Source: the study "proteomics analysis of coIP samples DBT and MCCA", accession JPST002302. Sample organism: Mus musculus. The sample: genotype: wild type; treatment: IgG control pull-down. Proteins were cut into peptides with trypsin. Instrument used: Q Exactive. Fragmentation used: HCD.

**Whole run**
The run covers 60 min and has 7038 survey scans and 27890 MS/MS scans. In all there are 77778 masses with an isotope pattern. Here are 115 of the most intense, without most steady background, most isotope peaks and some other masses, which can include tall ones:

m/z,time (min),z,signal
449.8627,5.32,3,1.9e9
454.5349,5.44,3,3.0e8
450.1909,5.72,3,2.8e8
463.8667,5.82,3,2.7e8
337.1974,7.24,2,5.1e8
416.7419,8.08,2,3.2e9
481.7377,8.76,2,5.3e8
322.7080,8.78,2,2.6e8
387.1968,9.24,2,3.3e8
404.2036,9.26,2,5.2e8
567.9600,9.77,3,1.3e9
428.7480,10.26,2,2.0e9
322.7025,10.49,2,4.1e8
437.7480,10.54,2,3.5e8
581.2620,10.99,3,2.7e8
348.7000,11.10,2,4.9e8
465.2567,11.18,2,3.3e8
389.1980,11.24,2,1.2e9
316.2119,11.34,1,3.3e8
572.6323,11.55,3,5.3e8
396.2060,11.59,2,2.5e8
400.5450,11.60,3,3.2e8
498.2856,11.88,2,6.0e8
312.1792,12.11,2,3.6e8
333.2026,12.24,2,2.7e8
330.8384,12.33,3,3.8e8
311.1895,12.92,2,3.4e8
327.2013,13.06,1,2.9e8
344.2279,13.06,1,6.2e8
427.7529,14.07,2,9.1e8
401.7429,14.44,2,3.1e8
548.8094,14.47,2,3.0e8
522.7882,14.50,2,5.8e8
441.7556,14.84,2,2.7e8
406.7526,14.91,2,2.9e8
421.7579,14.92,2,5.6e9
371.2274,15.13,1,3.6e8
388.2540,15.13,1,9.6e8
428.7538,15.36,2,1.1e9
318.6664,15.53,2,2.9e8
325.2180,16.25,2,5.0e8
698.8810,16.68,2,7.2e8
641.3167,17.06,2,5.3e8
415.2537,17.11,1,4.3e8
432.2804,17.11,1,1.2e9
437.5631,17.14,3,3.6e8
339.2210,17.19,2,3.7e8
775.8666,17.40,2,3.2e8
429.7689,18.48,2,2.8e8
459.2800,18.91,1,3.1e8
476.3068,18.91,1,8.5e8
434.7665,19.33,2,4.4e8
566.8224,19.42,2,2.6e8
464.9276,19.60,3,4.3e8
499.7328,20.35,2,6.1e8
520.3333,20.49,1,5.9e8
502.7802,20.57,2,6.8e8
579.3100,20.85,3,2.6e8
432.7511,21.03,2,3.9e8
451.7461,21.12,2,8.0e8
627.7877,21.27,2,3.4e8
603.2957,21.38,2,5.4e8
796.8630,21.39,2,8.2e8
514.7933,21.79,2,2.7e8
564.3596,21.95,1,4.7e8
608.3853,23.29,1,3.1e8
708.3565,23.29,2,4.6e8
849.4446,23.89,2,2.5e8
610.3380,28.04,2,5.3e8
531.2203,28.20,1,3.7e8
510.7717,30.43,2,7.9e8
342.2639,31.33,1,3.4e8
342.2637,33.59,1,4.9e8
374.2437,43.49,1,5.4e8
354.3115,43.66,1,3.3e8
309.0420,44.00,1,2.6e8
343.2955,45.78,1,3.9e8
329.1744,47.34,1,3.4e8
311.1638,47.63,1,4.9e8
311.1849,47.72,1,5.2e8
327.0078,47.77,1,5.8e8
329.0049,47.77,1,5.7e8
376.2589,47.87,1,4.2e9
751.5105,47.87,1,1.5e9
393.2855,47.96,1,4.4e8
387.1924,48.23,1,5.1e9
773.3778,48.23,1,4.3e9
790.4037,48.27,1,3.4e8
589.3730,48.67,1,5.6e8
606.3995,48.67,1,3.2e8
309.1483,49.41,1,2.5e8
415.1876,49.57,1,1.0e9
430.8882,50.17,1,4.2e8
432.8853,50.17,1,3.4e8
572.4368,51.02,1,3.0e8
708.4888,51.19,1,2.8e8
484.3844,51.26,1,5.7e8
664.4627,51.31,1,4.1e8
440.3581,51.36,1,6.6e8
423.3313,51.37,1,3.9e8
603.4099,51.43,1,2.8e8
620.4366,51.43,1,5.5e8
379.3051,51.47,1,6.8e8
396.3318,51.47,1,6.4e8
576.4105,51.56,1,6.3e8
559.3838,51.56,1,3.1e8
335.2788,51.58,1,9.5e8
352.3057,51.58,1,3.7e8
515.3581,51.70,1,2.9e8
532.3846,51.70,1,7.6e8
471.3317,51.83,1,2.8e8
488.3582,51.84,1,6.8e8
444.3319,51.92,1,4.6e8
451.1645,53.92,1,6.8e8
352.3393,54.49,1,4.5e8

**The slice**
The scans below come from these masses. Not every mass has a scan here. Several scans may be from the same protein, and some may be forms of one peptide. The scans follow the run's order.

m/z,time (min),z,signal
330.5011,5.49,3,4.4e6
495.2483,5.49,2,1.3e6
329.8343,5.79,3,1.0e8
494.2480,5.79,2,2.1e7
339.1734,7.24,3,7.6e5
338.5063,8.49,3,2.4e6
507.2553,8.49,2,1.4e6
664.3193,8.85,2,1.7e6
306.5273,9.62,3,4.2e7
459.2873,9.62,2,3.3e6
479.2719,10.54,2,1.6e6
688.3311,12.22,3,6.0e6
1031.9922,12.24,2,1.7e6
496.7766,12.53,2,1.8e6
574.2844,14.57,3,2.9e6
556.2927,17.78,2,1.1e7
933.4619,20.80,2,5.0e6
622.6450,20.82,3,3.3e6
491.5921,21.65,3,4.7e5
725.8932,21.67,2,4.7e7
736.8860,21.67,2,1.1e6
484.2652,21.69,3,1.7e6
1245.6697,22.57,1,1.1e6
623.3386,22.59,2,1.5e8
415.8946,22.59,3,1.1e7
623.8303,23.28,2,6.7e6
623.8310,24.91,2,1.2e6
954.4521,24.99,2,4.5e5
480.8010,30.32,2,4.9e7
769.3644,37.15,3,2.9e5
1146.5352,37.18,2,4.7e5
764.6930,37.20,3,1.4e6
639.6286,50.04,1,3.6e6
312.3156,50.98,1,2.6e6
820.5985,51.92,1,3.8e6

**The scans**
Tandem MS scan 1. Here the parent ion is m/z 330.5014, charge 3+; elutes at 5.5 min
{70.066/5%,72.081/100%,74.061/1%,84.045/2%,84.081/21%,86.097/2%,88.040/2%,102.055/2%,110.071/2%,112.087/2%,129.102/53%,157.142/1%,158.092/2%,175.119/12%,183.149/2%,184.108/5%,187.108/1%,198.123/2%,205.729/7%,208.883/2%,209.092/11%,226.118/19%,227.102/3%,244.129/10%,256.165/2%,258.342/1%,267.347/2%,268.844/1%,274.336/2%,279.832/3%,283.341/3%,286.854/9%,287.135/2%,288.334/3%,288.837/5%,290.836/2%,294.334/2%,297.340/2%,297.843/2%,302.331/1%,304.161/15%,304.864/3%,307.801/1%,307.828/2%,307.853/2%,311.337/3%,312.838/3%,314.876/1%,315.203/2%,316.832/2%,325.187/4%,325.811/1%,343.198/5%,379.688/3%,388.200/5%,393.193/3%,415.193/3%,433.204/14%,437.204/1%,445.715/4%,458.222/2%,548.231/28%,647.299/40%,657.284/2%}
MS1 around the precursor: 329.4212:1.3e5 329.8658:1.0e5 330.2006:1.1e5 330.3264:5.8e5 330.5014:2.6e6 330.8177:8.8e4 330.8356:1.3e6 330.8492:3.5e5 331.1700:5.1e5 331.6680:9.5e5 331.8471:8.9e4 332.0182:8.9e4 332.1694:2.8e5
Annotation:
mz,ion
72.081,imm V
84.045,imm E-H2O
84.081,imm K-NH3
88.040,imm D
102.055,imm E
112.087,imm R-NH3
158.092,y1-NH3
175.119,y1
187.108,a2
244.129,int. DK
287.135,y2-NH3
304.161,y2
315.203,a3
325.187,b3-H2O
343.198,b3
379.688,y6-NH3++
388.200,y6++
415.193,y3-H2O
433.204,y3
437.204,y7-NH3++
445.715,y7++
458.222,int. DKVD
548.231,y4
647.299,y5
Candidates: {"VDKVDEER": "99%"}

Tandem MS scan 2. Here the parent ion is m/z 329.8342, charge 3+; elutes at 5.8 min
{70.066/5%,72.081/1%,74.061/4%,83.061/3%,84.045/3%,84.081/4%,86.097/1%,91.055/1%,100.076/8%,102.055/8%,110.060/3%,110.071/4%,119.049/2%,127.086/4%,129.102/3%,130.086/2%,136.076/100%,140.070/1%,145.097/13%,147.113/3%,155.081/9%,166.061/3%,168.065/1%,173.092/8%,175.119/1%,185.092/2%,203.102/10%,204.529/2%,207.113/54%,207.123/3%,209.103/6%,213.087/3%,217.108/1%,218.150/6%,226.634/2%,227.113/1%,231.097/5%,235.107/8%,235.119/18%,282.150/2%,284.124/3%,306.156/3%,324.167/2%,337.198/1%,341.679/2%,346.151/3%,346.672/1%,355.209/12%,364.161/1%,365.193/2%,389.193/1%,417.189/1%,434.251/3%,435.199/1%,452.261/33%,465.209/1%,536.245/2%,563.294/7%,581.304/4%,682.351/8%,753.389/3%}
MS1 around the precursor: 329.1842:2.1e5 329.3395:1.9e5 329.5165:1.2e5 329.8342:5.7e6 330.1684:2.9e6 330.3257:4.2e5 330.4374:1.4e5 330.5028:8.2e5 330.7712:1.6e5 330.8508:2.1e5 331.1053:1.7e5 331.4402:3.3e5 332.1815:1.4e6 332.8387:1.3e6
Annotation:
mz,ion
70.066,imm P
74.061,y1++
84.045,imm E-H2O
84.081,imm K-NH3
102.055,imm E
110.071,imm H
129.102,y1-H2O
130.086,y1-NH3
136.076,imm Y
145.097,int. AT-CO
147.113,y1
155.081,int. AT-H2O
173.092,int. AT
203.102,int. TE-CO
207.113,a2
207.123,int. PH-CO
209.103,int. HA
213.087,int. TE-H2O
218.150,y2
226.634,y4++
231.097,int. TE
235.107,b2
235.119,int. PH
282.150,y5-H2O++
306.156,y8+++
337.198,y3-H2O
341.679,y6++
346.151,int. EPH-H2O
355.209,y3
364.161,int. EPH
434.251,y4-H2O
435.199,int. EPHA
452.261,y4
465.209,int. TEPH
563.294,y5-H2O
581.304,y5
682.351,y6
753.389,y7
Candidates: {"AYATEPHAK": "99%"}

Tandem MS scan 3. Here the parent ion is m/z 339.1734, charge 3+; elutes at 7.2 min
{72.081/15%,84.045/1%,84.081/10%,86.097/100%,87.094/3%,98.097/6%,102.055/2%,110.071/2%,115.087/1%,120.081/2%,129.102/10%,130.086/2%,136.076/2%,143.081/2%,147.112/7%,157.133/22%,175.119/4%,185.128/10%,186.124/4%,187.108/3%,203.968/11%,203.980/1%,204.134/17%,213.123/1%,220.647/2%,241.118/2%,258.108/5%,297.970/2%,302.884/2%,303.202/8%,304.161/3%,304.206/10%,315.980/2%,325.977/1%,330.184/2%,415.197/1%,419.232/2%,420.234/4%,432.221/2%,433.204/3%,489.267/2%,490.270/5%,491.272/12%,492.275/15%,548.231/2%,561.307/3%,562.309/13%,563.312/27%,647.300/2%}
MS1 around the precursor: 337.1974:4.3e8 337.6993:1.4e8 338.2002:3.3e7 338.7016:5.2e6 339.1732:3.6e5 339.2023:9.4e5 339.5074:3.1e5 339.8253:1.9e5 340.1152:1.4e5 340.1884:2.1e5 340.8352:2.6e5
Annotation:
mz,ion
72.081,imm V
84.045,imm E-H2O
84.081,imm K-NH3
98.097,a1
102.055,imm E
175.119,y1
213.123,a2
241.118,b2
304.161,y2
415.197,y3-H2O
433.204,y3
548.231,y4
647.300,y5
Candidates: {"(+26)-VDKVDEER": "35%"}

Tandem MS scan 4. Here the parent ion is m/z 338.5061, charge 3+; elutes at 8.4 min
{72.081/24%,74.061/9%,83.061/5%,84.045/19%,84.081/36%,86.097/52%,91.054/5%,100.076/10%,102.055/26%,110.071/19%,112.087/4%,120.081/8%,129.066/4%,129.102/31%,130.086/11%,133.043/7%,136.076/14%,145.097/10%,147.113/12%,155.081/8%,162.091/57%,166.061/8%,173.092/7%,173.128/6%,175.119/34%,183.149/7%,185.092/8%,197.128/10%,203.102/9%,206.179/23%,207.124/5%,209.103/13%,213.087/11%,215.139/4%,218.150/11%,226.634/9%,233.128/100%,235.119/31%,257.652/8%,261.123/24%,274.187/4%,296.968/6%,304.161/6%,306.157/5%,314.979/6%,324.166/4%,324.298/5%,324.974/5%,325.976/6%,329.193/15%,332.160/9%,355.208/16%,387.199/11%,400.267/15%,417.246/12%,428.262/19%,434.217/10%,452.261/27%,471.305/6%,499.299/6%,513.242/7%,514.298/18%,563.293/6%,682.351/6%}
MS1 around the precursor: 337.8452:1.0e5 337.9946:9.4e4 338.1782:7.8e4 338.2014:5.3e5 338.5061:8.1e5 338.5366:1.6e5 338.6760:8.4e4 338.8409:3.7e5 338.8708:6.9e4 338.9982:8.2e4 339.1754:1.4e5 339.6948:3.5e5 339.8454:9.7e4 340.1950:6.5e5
Against scan 2, this peptide measures about 26.02 Da heavier. Recurring here: scan 2's y1, y1++, y2, y3, y4, y4++, y6 and y8+++. Moved by the same mass: that scan's b2 to 261.123.
Annotation:
mz,ion
74.061,y1++
84.045,imm E-H2O
84.081,imm K-NH3
102.055,imm E
110.071,imm H
129.102,y1-H2O
130.086,y1-NH3
136.076,imm Y
147.113,y1
218.150,y2
226.634,y4++
233.128,a2
261.123,b2
306.157,y8+++
332.160,b3
355.208,y3
452.261,y4
563.293,y5-H2O
682.351,y6
Candidates: {"(+26)-AYATEPHAK": "80%"}

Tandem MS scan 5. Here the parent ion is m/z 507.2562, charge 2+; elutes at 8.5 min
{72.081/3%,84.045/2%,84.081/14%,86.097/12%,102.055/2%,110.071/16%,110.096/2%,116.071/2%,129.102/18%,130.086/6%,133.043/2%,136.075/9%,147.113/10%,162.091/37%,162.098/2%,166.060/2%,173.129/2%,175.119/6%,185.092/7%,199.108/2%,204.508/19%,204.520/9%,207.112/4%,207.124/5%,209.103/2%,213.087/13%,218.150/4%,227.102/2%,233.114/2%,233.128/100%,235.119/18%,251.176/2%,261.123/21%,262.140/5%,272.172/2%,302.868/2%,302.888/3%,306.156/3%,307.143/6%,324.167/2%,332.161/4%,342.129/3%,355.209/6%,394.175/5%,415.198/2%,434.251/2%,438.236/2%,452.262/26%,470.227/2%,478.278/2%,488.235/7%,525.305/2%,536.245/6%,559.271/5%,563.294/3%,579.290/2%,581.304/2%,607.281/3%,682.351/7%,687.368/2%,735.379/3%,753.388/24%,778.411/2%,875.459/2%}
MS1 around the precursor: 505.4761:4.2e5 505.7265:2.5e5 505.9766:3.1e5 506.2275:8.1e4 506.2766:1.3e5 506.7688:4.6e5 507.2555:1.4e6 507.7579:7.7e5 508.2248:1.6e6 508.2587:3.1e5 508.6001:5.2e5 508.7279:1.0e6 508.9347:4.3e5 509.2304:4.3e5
Relative to scan 2, this peptide measures about 26.02 Da heavier. The peaks in common include scan 2's y1, y2, y3, y4, y5, y6 and y7. Shifted by that mass: that scan's b2 to 261.123.
Annotation:
mz,ion
84.045,imm E-H2O
84.081,imm K-NH3
102.055,imm E
110.071,imm H
129.102,y1-H2O
130.086,y1-NH3
136.075,imm Y
147.113,y1
199.108,int. EP-CO
207.124,int. PH-CO
209.103,int. HA
218.150,y2
227.102,int. EP
233.128,a2
235.119,int. PH
261.123,b2
306.156,int. PHA
332.161,b3
355.209,y3
415.198,b4-H2O
434.251,y4-H2O
452.262,y4
563.294,y5-H2O
581.304,y5
682.351,y6
735.379,y7-H2O
753.388,y7
Candidates: {"(+26)-AYATEPHAK": "75%"}

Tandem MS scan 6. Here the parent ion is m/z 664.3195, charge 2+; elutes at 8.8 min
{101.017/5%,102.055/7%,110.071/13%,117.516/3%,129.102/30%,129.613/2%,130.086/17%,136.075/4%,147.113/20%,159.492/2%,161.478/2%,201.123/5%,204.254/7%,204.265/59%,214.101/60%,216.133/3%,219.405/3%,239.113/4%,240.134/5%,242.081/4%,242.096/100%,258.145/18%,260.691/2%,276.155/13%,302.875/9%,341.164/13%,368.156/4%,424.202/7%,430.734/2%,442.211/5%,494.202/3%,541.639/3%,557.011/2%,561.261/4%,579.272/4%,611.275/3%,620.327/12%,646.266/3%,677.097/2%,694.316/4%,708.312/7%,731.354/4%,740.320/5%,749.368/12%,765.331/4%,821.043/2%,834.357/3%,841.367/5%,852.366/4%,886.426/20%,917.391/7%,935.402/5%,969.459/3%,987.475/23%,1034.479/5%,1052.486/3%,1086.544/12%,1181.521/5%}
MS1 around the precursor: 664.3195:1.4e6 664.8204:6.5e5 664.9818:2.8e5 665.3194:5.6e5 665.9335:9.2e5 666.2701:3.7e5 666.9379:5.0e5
Annotation:
mz,ion
102.055,imm E
129.102,y1-H2O
130.086,y1-NH3
147.113,y1
258.145,y2-H2O
276.155,y2
561.261,b6-H2O
579.272,b6
620.327,y5
708.312,b7
731.354,y6-H2O
749.368,y6
1034.479,b10-H2O
1052.486,b10
1181.521,b11
Candidates: {"TPPPGEESKQ(deam)EK": "45%"}

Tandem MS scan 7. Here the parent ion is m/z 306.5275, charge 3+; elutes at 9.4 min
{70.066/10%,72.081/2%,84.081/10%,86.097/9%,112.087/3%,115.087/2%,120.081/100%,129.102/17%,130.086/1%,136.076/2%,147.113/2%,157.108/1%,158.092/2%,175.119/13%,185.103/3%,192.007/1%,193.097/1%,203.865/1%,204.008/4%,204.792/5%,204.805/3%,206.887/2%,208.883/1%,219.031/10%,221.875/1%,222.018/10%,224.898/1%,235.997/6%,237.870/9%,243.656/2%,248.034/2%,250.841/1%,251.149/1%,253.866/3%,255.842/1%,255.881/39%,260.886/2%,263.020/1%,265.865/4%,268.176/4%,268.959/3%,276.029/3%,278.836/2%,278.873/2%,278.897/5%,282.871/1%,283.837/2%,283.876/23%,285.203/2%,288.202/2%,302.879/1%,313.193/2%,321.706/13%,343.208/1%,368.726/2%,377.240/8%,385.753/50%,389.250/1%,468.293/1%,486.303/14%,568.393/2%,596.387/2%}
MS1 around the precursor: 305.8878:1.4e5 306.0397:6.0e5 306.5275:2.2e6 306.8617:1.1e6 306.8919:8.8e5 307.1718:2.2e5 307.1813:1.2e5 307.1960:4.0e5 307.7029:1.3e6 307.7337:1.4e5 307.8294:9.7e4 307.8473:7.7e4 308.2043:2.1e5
Annotation:
mz,ion
70.066,imm P
84.081,imm K-NH3
86.097,imm L/I
112.087,imm R-NH3
120.081,imm F
157.108,y1-H2O
158.092,y1-NH3
175.119,y1
243.656,y4++
285.203,int. KR
288.202,y2
313.193,y5-NH3++
321.706,y5++
377.240,y6-NH3++
385.753,y6++
389.250,y3
468.293,y4-H2O
486.303,y4
Candidates: {"FKRPTLR": "99%"}

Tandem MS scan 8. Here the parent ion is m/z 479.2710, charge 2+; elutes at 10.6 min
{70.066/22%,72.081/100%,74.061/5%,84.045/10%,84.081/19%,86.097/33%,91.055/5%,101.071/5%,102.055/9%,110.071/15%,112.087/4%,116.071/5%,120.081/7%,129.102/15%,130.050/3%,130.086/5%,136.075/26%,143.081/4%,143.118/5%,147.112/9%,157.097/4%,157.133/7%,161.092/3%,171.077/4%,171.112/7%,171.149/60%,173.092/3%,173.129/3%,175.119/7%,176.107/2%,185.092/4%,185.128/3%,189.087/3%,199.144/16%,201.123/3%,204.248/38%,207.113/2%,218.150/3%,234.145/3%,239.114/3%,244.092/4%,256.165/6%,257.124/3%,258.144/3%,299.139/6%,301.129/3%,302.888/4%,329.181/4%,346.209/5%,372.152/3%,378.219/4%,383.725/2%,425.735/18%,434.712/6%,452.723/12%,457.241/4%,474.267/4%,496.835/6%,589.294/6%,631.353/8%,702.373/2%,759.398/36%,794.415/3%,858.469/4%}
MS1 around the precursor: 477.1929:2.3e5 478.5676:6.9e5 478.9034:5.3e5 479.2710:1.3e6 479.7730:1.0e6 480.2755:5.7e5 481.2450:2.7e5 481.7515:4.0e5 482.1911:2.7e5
Annotation:
mz,ion
72.081,imm V
84.045,imm Q-NH3
84.081,imm K-NH3
86.097,imm L/I
101.071,imm Q
129.102,y1-H2O
130.086,y1-NH3
143.118,int. GL-CO
147.112,y1
157.097,int. VG
171.112,int. GL
171.149,a2
199.144,b2
201.123,y2-NH3
218.150,y2
244.092,int. DQ
256.165,b3
257.124,int. QQ
329.181,y3-NH3
346.209,y3
372.152,int. DQQ
457.241,y4-NH3
474.267,y4
589.294,y5
702.373,y6
759.398,y7
858.469,y8
Candidates: {"VVGLDQQAK": "99%"}

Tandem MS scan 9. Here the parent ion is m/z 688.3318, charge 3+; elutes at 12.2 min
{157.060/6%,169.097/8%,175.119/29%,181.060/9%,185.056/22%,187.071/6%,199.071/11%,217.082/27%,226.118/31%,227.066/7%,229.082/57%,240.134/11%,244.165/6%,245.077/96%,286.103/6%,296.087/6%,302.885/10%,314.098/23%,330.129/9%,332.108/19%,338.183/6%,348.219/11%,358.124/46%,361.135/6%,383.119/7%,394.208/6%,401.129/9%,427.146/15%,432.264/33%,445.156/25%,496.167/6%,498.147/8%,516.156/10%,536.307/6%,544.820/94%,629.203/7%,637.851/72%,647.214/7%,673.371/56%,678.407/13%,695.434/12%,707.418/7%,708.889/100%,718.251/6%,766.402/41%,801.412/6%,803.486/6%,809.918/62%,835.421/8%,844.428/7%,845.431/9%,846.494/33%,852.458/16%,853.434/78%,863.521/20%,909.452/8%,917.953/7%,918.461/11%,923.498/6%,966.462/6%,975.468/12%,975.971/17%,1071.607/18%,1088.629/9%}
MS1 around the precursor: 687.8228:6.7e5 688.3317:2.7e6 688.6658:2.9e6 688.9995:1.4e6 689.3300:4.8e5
Annotation:
mz,ion
169.097,int. PA
175.119,y1
187.071,int. DA
199.071,int. ES-H2O
217.082,int. ES
226.118,int. PQ
227.066,int. DE-H2O
229.082,b2
240.134,int. APA
245.077,int. DE
314.098,int. DES-H2O
330.129,a3
332.108,int. DES
348.219,y6++
358.124,b3
361.135,int. SSDA
394.208,int. PQPA
427.146,b4-H2O
432.264,y8++
445.156,b4
536.307,y10-NH3++
544.820,y10++
629.203,b6-H2O
637.851,y12++
647.214,b6
673.371,y13++
678.407,y6-NH3
695.434,y6
708.889,y14++
718.251,b7
766.402,y15++
801.412,y16-NH3++
809.918,y16++
844.428,y17-H2O++
846.494,y8-NH3
853.434,y17++
863.521,y8
917.953,y18++
918.461,y18++ isotope
966.462,y19-H2O++
975.468,y19++
975.971,y19++ isotope
1071.607,y10-NH3
1088.629,y10
Candidates: {"(ac)-ADESSDAAGEPQPAPAPVRR": "99%"}

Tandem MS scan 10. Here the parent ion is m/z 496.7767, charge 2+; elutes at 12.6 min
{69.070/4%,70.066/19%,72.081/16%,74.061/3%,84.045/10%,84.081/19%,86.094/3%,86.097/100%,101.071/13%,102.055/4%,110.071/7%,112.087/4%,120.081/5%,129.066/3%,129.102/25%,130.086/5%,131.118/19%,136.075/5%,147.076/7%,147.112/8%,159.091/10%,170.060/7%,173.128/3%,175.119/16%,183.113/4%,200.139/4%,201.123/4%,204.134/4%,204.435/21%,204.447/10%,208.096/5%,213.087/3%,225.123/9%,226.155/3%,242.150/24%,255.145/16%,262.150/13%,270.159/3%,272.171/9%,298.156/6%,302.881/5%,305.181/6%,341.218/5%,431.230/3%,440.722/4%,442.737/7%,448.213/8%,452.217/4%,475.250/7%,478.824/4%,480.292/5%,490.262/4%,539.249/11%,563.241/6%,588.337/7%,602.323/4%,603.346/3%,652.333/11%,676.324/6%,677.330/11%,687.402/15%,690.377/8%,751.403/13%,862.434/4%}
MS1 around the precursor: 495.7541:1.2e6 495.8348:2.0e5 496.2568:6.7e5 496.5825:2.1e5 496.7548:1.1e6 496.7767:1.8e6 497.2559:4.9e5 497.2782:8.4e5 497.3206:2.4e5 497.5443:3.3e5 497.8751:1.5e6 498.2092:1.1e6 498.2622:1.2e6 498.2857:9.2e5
Annotation:
mz,ion
72.081,imm V
74.061,imm T
84.045,imm Q-NH3
84.081,imm K-NH3
86.097,imm L/I
101.071,imm Q
129.102,y1-H2O
130.086,y1-NH3
147.112,y1
204.134,y2
225.123,b2-NH3
242.150,b2
305.181,y3
341.218,b3
431.230,y8-H2O++
452.217,y4
475.250,y5-CH4SO
539.249,y5
588.337,y6-CH4SO
652.333,y6
687.402,y7-CH4SO
751.403,y7
862.434,y8-NH3
Candidates: {"IQVLSM(ox)TGK": "99%"}

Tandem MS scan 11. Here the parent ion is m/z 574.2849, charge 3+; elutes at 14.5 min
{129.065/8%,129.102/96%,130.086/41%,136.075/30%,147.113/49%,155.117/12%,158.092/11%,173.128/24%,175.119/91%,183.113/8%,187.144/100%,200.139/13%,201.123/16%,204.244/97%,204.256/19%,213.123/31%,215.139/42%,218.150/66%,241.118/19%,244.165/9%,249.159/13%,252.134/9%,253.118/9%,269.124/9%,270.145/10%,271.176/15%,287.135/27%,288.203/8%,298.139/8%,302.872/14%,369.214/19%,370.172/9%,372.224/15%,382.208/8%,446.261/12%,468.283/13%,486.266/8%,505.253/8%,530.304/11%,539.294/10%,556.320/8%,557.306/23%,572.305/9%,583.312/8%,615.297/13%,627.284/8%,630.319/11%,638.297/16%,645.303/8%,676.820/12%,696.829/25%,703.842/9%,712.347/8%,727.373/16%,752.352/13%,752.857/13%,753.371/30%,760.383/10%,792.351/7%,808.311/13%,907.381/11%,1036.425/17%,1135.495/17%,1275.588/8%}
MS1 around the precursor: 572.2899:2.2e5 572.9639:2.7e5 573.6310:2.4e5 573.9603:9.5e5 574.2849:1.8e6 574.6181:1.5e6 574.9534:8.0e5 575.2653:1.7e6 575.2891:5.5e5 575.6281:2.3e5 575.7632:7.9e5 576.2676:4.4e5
Annotation:
mz,ion
129.102,y1-H2O
130.086,y1-NH3
136.075,imm Y
147.113,y1
200.139,y2-H2O
201.123,y2-NH3
213.123,a2
218.150,y2
241.118,b2
369.214,b3
446.261,y4
468.283,b4
505.253,y8++
583.312,b5
627.284,y10++
638.297,b10++
676.820,y11++
712.347,b6
752.352,b12++
752.857,b12++ isotope
1275.588,b10
Candidates: {"(+26)-VDKVDEERYDVEAK": "90%"}

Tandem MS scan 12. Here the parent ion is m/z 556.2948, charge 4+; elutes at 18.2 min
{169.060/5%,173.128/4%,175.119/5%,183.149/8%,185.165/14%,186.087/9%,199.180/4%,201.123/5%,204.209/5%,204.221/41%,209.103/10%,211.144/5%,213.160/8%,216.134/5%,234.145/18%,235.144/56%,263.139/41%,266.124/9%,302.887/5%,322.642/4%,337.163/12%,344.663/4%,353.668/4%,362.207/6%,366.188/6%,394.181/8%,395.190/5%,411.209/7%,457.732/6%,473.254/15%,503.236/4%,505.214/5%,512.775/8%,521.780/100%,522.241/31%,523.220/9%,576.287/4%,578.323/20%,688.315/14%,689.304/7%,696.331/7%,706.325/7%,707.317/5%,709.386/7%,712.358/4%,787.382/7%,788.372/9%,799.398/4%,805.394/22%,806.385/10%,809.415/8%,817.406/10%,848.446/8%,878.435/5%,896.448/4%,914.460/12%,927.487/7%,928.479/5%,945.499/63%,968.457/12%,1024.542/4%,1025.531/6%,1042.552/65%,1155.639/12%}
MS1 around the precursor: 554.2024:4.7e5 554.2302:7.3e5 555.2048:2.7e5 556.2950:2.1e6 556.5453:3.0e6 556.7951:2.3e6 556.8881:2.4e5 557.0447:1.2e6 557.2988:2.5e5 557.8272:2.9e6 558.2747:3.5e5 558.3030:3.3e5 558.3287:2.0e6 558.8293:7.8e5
Annotation: nothing assigned
Candidates: no peptide assigned

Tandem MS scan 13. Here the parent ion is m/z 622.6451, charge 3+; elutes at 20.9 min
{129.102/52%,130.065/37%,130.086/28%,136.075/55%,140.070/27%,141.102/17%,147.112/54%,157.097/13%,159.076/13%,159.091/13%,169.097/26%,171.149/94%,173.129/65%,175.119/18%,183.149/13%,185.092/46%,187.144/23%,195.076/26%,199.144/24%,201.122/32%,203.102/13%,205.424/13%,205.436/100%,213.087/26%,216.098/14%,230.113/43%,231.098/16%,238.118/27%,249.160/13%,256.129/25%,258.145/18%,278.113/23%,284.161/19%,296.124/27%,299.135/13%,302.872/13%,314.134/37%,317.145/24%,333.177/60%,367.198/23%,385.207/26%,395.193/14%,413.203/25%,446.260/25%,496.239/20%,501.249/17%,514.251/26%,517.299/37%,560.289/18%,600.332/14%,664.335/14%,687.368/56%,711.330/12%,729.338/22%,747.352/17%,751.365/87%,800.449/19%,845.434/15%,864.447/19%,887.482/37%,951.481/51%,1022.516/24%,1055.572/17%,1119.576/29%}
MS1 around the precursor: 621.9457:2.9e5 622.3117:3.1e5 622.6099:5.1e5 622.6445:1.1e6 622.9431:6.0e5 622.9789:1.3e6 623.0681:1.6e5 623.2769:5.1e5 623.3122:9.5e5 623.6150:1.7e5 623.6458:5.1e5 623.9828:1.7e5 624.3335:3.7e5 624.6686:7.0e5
Annotation:
mz,ion
129.102,y1-H2O
130.086,y1-NH3
147.112,y1
203.102,a2
213.087,b2-H2O
231.098,b2
238.118,int. SPA-H2O
256.129,int. SPA
258.145,y2-H2O
299.135,int. TQS-H2O
314.134,b3-H2O
317.145,int. TQS
333.177,y3
413.203,b4-H2O
446.260,y4
514.251,b5-H2O
517.299,y5
560.289,y11++
600.332,y6-CH4SO
664.335,y6
687.368,y7-CH4SO
729.338,b7-H2O
747.352,b7
751.365,y7
800.449,y8-CH4SO
864.447,y8
887.482,y9-CH4SO
951.481,y9
1022.516,y10
1055.572,y11-CH4SO
1119.576,y11
Candidates: {"ETTVTQSPASLSM(ox)AIGEK": "99%"}

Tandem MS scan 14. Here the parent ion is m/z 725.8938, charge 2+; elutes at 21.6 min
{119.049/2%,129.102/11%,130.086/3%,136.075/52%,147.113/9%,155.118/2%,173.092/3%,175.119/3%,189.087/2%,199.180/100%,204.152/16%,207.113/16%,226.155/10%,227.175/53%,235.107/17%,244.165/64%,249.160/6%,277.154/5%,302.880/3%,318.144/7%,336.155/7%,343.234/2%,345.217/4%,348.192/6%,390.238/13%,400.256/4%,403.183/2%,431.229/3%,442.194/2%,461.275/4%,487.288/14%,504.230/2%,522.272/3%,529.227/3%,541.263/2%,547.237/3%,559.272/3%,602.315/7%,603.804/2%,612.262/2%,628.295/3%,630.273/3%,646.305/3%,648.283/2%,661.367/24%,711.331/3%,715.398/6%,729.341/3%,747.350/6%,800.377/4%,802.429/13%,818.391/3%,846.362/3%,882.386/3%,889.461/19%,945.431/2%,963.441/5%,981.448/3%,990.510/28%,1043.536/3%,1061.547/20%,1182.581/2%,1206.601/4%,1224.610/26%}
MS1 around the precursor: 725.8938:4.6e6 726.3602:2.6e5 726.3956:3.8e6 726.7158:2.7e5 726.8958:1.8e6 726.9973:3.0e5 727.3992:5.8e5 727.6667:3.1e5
Annotation:
mz,ion
129.102,y1-H2O
130.086,y1-NH3
136.075,imm Y
147.113,y1
173.092,int. AT
189.087,int. TS
199.180,a2
207.113,int. YA-CO
226.155,y2-H2O
227.175,b2
235.107,int. YA
244.165,y2
249.160,int. IY-CO
277.154,int. IY
318.144,int. YAT-H2O
336.155,int. YAT
343.234,y3
348.192,int. IYA
390.238,b3
400.256,y4
403.183,int. SSLD
461.275,b4
487.288,y5
522.272,y11-H2O++
602.315,y6
603.804,y12-H2O++
715.398,y7
802.429,y8
889.461,y9
990.510,y10
1043.536,y11-H2O
1061.547,y11
1206.601,y12-H2O
1224.610,y12
Candidates: {"LIYATSSLDSGVPK": "99%"}

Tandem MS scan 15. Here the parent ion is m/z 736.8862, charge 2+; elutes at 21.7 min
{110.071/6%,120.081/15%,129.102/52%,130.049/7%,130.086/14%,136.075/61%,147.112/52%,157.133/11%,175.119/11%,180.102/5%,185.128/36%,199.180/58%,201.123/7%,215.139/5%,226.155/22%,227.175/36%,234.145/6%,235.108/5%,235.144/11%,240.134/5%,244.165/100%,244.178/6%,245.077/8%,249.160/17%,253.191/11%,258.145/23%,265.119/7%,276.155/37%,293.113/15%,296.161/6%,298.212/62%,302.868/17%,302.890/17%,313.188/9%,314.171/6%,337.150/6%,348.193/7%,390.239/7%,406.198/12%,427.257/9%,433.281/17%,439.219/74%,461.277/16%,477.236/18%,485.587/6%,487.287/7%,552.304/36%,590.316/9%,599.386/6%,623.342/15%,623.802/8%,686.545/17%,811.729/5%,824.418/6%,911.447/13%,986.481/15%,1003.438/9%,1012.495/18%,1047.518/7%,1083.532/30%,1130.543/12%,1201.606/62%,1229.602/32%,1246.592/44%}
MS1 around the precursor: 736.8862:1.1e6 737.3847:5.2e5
Relative to scan 14, the neutral mass is about 21.98 Da heavier. Recurring here: that scan's b2, b3, b4, y1, y2 and y5. Moved by the same mass: that scan's y8 to 824.418, y9 to 911.447, y10 to 1012.495, y11 to 1083.532, y12 to 1246.592.
Annotation:
mz,ion
129.102,y1-H2O
130.086,y1-NH3
136.075,imm Y
147.112,y1
199.180,a2
201.123,int. SL
226.155,y2-H2O
227.175,b2
235.108,int. YA
244.165,y2
348.193,int. IYA
390.239,b3
433.281,a4
461.277,b4
487.287,y5
623.802,y12++
824.418,y8
911.447,y9
986.481,b9
1012.495,y10
1083.532,y11
1130.543,b11
1201.606,a12
1229.602,b12
1246.592,y12
Candidates: {"LIYATSSLDSGVPK with a sodium ion in place of a proton (+21.982 Da); the site is not settled": "90%"}

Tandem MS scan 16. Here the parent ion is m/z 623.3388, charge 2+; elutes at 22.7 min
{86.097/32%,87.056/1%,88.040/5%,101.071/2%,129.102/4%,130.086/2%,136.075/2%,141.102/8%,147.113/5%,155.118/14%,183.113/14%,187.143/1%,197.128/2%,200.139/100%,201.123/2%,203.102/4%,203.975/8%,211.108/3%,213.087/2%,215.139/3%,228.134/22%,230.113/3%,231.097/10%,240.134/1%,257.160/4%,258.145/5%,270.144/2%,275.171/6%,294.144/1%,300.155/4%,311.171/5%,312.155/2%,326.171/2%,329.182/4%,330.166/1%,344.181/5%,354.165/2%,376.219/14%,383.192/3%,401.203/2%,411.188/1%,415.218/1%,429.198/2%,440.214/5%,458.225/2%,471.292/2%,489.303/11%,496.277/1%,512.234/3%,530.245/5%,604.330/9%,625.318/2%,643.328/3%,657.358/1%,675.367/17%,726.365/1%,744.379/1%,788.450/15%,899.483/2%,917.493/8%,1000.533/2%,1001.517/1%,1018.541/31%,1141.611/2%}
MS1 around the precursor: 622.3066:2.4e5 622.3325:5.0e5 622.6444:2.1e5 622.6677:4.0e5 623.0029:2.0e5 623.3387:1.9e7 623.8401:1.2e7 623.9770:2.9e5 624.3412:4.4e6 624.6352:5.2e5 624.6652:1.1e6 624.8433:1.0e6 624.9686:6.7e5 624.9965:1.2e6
Annotation:
mz,ion
86.097,imm L/I
87.056,a1
88.040,imm D
101.071,imm Q
129.102,y1-H2O
130.086,y1-NH3
147.113,y1
187.143,int. IT-CO
197.128,int. IT-H2O
200.139,a2
203.102,int. TE-CO
211.108,b2-NH3
213.087,int. TE-H2O
215.139,int. IT
228.134,b2
230.113,int. TQ
231.097,int. TE
257.160,y2-H2O
258.145,y2-NH3
275.171,y2
300.155,int. IAD
311.171,b3-H2O
312.155,b3-NH3
326.171,int. ITE-H2O
329.182,b3
330.166,int. DLT
344.181,int. ITE
376.219,y3
401.203,int. ADLT
415.218,int. TEIA
429.198,int. EIAD
440.214,b4-H2O
458.225,b4
471.292,y4-H2O
489.303,y4
604.330,y5
625.318,b6-NH3
657.358,y6-H2O
675.367,y6
788.450,y7
899.483,y8-H2O
917.493,y8
1000.533,y9-H2O
1001.517,y9-NH3
1018.541,y9
Candidates: {"NITEIADLTQK": "99%"}

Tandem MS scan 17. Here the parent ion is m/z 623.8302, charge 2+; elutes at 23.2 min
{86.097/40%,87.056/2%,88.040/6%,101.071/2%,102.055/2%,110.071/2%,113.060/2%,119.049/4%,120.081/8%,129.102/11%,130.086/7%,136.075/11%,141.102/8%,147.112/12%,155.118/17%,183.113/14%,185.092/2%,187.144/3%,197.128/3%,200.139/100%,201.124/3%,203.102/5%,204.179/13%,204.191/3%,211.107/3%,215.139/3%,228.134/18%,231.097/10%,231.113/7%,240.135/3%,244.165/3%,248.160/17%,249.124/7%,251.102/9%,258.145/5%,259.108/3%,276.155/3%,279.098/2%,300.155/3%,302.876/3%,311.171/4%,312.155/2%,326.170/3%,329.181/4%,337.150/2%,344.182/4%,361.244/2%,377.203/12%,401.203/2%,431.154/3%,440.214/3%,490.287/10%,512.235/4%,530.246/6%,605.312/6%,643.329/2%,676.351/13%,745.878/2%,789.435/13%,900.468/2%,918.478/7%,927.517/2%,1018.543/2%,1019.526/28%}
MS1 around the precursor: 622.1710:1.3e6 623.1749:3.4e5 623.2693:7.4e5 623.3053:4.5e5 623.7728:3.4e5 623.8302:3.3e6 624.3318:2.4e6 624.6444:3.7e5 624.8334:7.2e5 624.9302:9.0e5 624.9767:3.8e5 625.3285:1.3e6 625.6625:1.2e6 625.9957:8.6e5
Compared with scan 16, this peptide measures about 0.98 Da heavier. Recurring here: scan 16's b2, b3 and y1. Moved by the same mass: scan 16's y2 to 276.155, y3 to 377.203, y4 to 490.287, y5 to 605.312, y6 to 676.351.
Annotation:
mz,ion
86.097,imm L/I
87.056,a1
88.040,imm D
102.055,imm E
129.102,y1-H2O
130.086,y1-NH3
147.112,y1
187.144,int. IT-CO
197.128,int. IT-H2O
200.139,a2
203.102,int. TE-CO
211.107,b2-NH3
215.139,int. IT
228.134,b2
231.097,int. TE
258.145,y2-H2O
276.155,y2
300.155,int. IAD
311.171,b3-H2O
312.155,b3-NH3
326.170,int. ITE-H2O
329.181,b3
344.182,int. ITE
377.203,y3
401.203,int. ADLT
440.214,b4-H2O
490.287,y4
605.312,y5
676.351,y6
789.435,y7
900.468,y8-H2O
918.478,y8
1019.526,y9
Candidates: {"NITEIADLTQ(deam)K": "99%"}

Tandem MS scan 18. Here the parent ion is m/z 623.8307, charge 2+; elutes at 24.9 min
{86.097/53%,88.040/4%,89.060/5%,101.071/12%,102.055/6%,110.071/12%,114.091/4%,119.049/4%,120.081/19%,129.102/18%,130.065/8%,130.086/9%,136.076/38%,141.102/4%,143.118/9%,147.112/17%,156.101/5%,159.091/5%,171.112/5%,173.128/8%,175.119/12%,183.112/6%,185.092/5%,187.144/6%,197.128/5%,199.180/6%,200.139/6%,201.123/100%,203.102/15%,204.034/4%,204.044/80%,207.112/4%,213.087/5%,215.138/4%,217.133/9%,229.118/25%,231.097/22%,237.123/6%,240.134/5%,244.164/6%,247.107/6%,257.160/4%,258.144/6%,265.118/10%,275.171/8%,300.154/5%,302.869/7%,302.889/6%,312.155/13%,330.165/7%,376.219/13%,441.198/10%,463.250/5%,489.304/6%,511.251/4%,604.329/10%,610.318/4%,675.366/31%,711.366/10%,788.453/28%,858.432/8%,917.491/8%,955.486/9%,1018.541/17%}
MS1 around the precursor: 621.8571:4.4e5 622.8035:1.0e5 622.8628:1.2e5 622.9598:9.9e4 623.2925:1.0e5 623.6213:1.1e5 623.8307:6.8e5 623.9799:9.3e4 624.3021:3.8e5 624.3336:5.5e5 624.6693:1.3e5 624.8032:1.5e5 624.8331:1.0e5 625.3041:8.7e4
Against scan 16, this peptide measures about 0.98 Da heavier. The peaks in common include that scan's y2, y3, y4, y5, y6, y7, y8 and y9. Moved by the same mass: scan 16's b2 to 229.118, b3 to 330.165.
Annotation:
mz,ion
86.097,imm L/I
88.040,a1
101.071,imm Q
102.055,imm E
129.102,y1-H2O
130.086,y1-NH3
147.112,y1
187.144,int. IT-CO
197.128,int. IT-H2O
201.123,a2
203.102,int. TE-CO
213.087,int. TE-H2O
215.138,int. IT
229.118,b2
231.097,int. TE
257.160,y2-H2O
258.144,y2-NH3
275.171,y2
300.154,int. IAD
312.155,b3-H2O
330.165,b3
376.219,y3
441.198,b4-H2O
489.304,y4
604.329,y5
675.366,y6
788.453,y7
917.491,y8
1018.541,y9
Candidates: {"N(deam)ITEIADLTQK": "99%"}

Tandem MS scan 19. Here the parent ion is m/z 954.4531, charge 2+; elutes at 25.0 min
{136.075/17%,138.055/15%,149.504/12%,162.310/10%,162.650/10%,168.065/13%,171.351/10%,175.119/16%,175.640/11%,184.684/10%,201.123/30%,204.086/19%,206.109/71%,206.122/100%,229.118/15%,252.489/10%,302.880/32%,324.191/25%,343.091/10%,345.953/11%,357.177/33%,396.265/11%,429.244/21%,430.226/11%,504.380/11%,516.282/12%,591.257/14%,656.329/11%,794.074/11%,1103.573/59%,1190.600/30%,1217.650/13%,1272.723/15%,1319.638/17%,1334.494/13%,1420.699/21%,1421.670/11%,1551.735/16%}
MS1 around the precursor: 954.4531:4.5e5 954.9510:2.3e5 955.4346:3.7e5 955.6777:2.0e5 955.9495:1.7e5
Annotation:
mz,ion
175.119,y1
201.123,a2
229.118,b2
357.177,b3
1103.573,y11
1190.600,y12
1319.638,y13
1420.699,y14
1551.735,y15
Candidates: {"DIQMTQ(deam)SPSSLSASLGER": "90%"}

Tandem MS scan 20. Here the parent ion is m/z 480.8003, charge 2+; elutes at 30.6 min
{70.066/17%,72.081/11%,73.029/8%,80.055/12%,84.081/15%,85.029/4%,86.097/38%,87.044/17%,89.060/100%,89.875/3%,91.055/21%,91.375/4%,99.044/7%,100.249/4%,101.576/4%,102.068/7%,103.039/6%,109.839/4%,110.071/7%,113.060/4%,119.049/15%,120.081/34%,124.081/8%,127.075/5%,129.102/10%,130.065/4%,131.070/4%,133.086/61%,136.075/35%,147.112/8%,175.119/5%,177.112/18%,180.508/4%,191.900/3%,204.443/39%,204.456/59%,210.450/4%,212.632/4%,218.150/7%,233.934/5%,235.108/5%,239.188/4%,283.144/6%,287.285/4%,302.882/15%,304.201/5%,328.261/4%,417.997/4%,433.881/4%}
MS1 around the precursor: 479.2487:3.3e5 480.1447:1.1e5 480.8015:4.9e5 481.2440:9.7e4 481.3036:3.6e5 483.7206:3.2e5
Annotation: nothing assigned
Candidates: none found

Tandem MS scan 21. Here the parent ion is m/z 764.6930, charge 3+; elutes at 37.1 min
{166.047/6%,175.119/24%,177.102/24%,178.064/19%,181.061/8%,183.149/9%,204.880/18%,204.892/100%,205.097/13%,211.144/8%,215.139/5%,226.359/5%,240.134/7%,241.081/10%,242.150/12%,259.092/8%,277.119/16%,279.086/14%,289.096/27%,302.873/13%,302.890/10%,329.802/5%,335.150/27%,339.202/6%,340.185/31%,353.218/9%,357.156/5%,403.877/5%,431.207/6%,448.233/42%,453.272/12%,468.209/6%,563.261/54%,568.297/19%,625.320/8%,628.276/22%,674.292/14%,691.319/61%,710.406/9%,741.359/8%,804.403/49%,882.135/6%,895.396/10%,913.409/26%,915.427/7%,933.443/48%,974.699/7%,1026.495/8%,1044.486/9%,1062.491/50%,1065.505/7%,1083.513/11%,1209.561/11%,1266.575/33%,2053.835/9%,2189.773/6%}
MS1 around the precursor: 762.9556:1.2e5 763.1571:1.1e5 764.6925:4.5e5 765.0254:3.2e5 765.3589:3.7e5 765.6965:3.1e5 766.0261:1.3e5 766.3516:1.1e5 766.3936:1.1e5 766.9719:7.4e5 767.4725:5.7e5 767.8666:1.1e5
Annotation:
mz,ion
175.119,y1
177.102,int. GF-CO
183.149,int. PL-CO
205.097,int. GF
211.144,int. PL
241.081,int. EE-H2O
242.150,int. LQ
259.092,int. EE
277.119,int. FE
289.096,b2
335.150,y2
339.202,int. QPL
340.185,int. PLE
431.207,y3-NH3
448.233,y3
453.272,int. PLEL
563.261,y4
568.297,int. PLELD
625.320,int. PLELDG
628.276,b5
674.292,y5-NH3
691.319,y5
741.359,b6
804.403,y6
895.396,b8-H2O
913.409,b8
915.427,y7-H2O
933.443,y7
1026.495,b9
1044.486,y8-H2O
1062.491,y8
1065.505,b10-H2O
1083.513,b10
1209.561,y9
1266.575,y10
Candidates: {"C(cam)QPLELDGLGFEELQDLC(cam)R": "99%"}

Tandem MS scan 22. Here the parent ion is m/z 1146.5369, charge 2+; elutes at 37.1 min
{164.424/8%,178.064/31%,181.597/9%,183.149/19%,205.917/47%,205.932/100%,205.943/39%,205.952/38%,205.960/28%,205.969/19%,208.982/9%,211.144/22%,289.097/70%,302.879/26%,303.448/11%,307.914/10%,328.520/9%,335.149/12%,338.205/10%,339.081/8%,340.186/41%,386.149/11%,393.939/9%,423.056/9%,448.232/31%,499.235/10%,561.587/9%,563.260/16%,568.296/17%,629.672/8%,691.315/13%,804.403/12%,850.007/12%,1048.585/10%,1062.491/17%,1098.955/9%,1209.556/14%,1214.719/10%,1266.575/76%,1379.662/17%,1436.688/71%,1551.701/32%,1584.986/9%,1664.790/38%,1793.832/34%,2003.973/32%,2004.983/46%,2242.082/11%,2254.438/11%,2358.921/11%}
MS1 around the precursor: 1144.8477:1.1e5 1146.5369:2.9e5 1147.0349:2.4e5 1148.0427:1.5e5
The same neutral mass as scan 21, in a different charge state and at about the same time. Shared peaks include that scan's y2, y3, y4, y5, y6, y8, y9 and y10.
Annotation:
mz,ion
183.149,int. PL-CO
211.144,int. PL
289.097,b2
335.149,y2
340.186,int. PLE
386.149,b3
448.232,y3
499.235,b4
563.260,y4
568.296,int. PLELD
691.315,y5
804.403,y6
1062.491,y8
1209.556,y9
1266.575,y10
1379.662,y11
1436.688,y12
1551.701,y13
1664.790,y14
1793.832,y15
2003.973,y17
2004.983,y17 isotope
Candidates: {"C(cam)QPLELDGLGFEELQDLC(cam)R": "99%"}

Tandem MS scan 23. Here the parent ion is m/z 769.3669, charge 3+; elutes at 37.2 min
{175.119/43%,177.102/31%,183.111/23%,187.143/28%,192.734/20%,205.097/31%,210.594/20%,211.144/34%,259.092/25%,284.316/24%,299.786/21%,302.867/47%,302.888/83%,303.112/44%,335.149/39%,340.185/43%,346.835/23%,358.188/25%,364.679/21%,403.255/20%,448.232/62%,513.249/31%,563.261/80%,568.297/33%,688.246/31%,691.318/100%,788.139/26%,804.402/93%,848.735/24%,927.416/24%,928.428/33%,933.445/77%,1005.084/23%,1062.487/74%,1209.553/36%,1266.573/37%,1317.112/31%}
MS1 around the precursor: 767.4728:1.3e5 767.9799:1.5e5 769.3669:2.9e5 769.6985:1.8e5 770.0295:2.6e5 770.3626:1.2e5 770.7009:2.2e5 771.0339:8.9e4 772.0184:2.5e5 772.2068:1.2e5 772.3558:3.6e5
Relative to scan 22, the neutral mass is about 14.02 Da heavier. The peaks in common include that scan's y2, y3, y4, y5, y6, y8, y9 and y10. Moved by the same mass: scan 22's b2 to 303.112, b4 to 513.249.
Annotation:
mz,ion
175.119,y1
177.102,int. GF-CO
205.097,int. GF
211.144,int. PL
259.092,int. EE
303.112,b2
335.149,y2
340.185,int. PLE
448.232,y3
513.249,b4
563.261,y4
568.297,int. PLELD
691.318,y5
804.402,y6
927.416,b8
933.445,y7
1062.487,y8
1209.553,y9
1266.573,y10
Candidates: {"C(pam)QPLELDGLGFEELQDLC(cam)R": "75%"}

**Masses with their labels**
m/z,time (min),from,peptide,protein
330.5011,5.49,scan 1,VDKVDEER,Tnni3
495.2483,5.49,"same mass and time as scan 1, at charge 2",VDKVDEER,Tnni3
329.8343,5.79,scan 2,AYATEPHAK,Tnni3
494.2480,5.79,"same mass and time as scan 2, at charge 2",AYATEPHAK,Tnni3
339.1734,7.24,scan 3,(+26)-VDKVDEER (only a guess),"Tnni3, if the peptide is right"
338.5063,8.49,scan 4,(+26)-AYATEPHAK (uncertain),"Tnni3, if the peptide is right"
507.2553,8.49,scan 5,(+26)-AYATEPHAK (uncertain),"Tnni3, if the peptide is right"
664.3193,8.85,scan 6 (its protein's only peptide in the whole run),TPPPGEESKQ(deam)EK (only a guess),"Tnrc6b, if the peptide is right (rests on one peptide)"
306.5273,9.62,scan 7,FKRPTLR,Tnni3
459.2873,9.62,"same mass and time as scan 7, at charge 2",FKRPTLR,Tnni3
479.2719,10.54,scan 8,VVGLDQQAK,Slc25a15
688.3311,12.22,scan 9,(ac)-ADESSDAAGEPQPAPAPVRR,Tnni3
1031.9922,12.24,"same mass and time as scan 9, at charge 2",(ac)-ADESSDAAGEPQPAPAPVRR,Tnni3
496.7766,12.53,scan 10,IQVLSM(ox)TGK,Slc25a15
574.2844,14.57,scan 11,(+26)-VDKVDEERYDVEAK,Tnni3
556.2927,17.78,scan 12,no label,-
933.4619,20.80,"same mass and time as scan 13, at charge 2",ETTVTQSPASLSM(ox)AIGEK,Igkv17-121
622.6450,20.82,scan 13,ETTVTQSPASLSM(ox)AIGEK,Igkv17-121
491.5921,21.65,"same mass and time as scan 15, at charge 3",LIYATSSLDSGVPK with a sodium ion in place of a proton (+21.982 Da) (unlocalised),Igkv9-120
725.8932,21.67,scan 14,LIYATSSLDSGVPK,Igkv9-120
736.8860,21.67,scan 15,LIYATSSLDSGVPK + a sodium ion in place of a proton (+21.982 Da) (site open),Igkv9-120
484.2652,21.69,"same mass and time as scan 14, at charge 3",LIYATSSLDSGVPK,Igkv9-120
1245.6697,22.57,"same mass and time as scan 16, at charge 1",NITEIADLTQK,Tnni3
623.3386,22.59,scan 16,NITEIADLTQK,Tnni3
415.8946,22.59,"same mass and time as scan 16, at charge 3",NITEIADLTQK,Tnni3
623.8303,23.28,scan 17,NITEIADLTQ(deam)K,Tnni3
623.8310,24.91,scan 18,N(deam)ITEIADLTQK,Tnni3
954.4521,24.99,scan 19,DIQMTQ(deam)SPSSLSASLGER,Igkv9-120 (or a close relative)
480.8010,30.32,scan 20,"likely a PEG-type polymer or detergent, one of a series 44.026 Da apart in neutral mass",-
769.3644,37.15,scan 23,C(pam)QPLELDGLGFEELQDLC(cam)R (uncertain),"Tnni3, if the peptide is right"
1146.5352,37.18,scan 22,C(cam)QPLELDGLGFEELQDLC(cam)R,Tnni3
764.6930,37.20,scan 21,C(cam)QPLELDGLGFEELQDLC(cam)R,Tnni3
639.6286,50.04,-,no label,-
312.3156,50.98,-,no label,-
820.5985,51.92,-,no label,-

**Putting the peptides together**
- Scans 1, 2, 7, 9, 11, 16, 17, 18, 21 and 22: 7 peptides of Troponin I, cardiac muscle (Tnni3, P48787). These scans cover residues 2-21, 29-37, 81-99, 105-118, 122-132 and 140-146 of its 211 residues. Scans 3, 4, 5 and 23 may belong here too.
- Scans 8 and 10: 2 peptides of Mitochondrial ornithine transporter 1 (Slc25a15, Q9WVD5). These scans cover residues 95-103 and 237-245 of its 301 residues.
- Scans 14, 15 and 19: 2 peptides of Immunoglobulin kappa chain variable 9-120 (Igkv9-120, P01639). These scans cover residues 23-40 and 69-82 of its 130 residues. 1 of the peptides could also come from a close relative.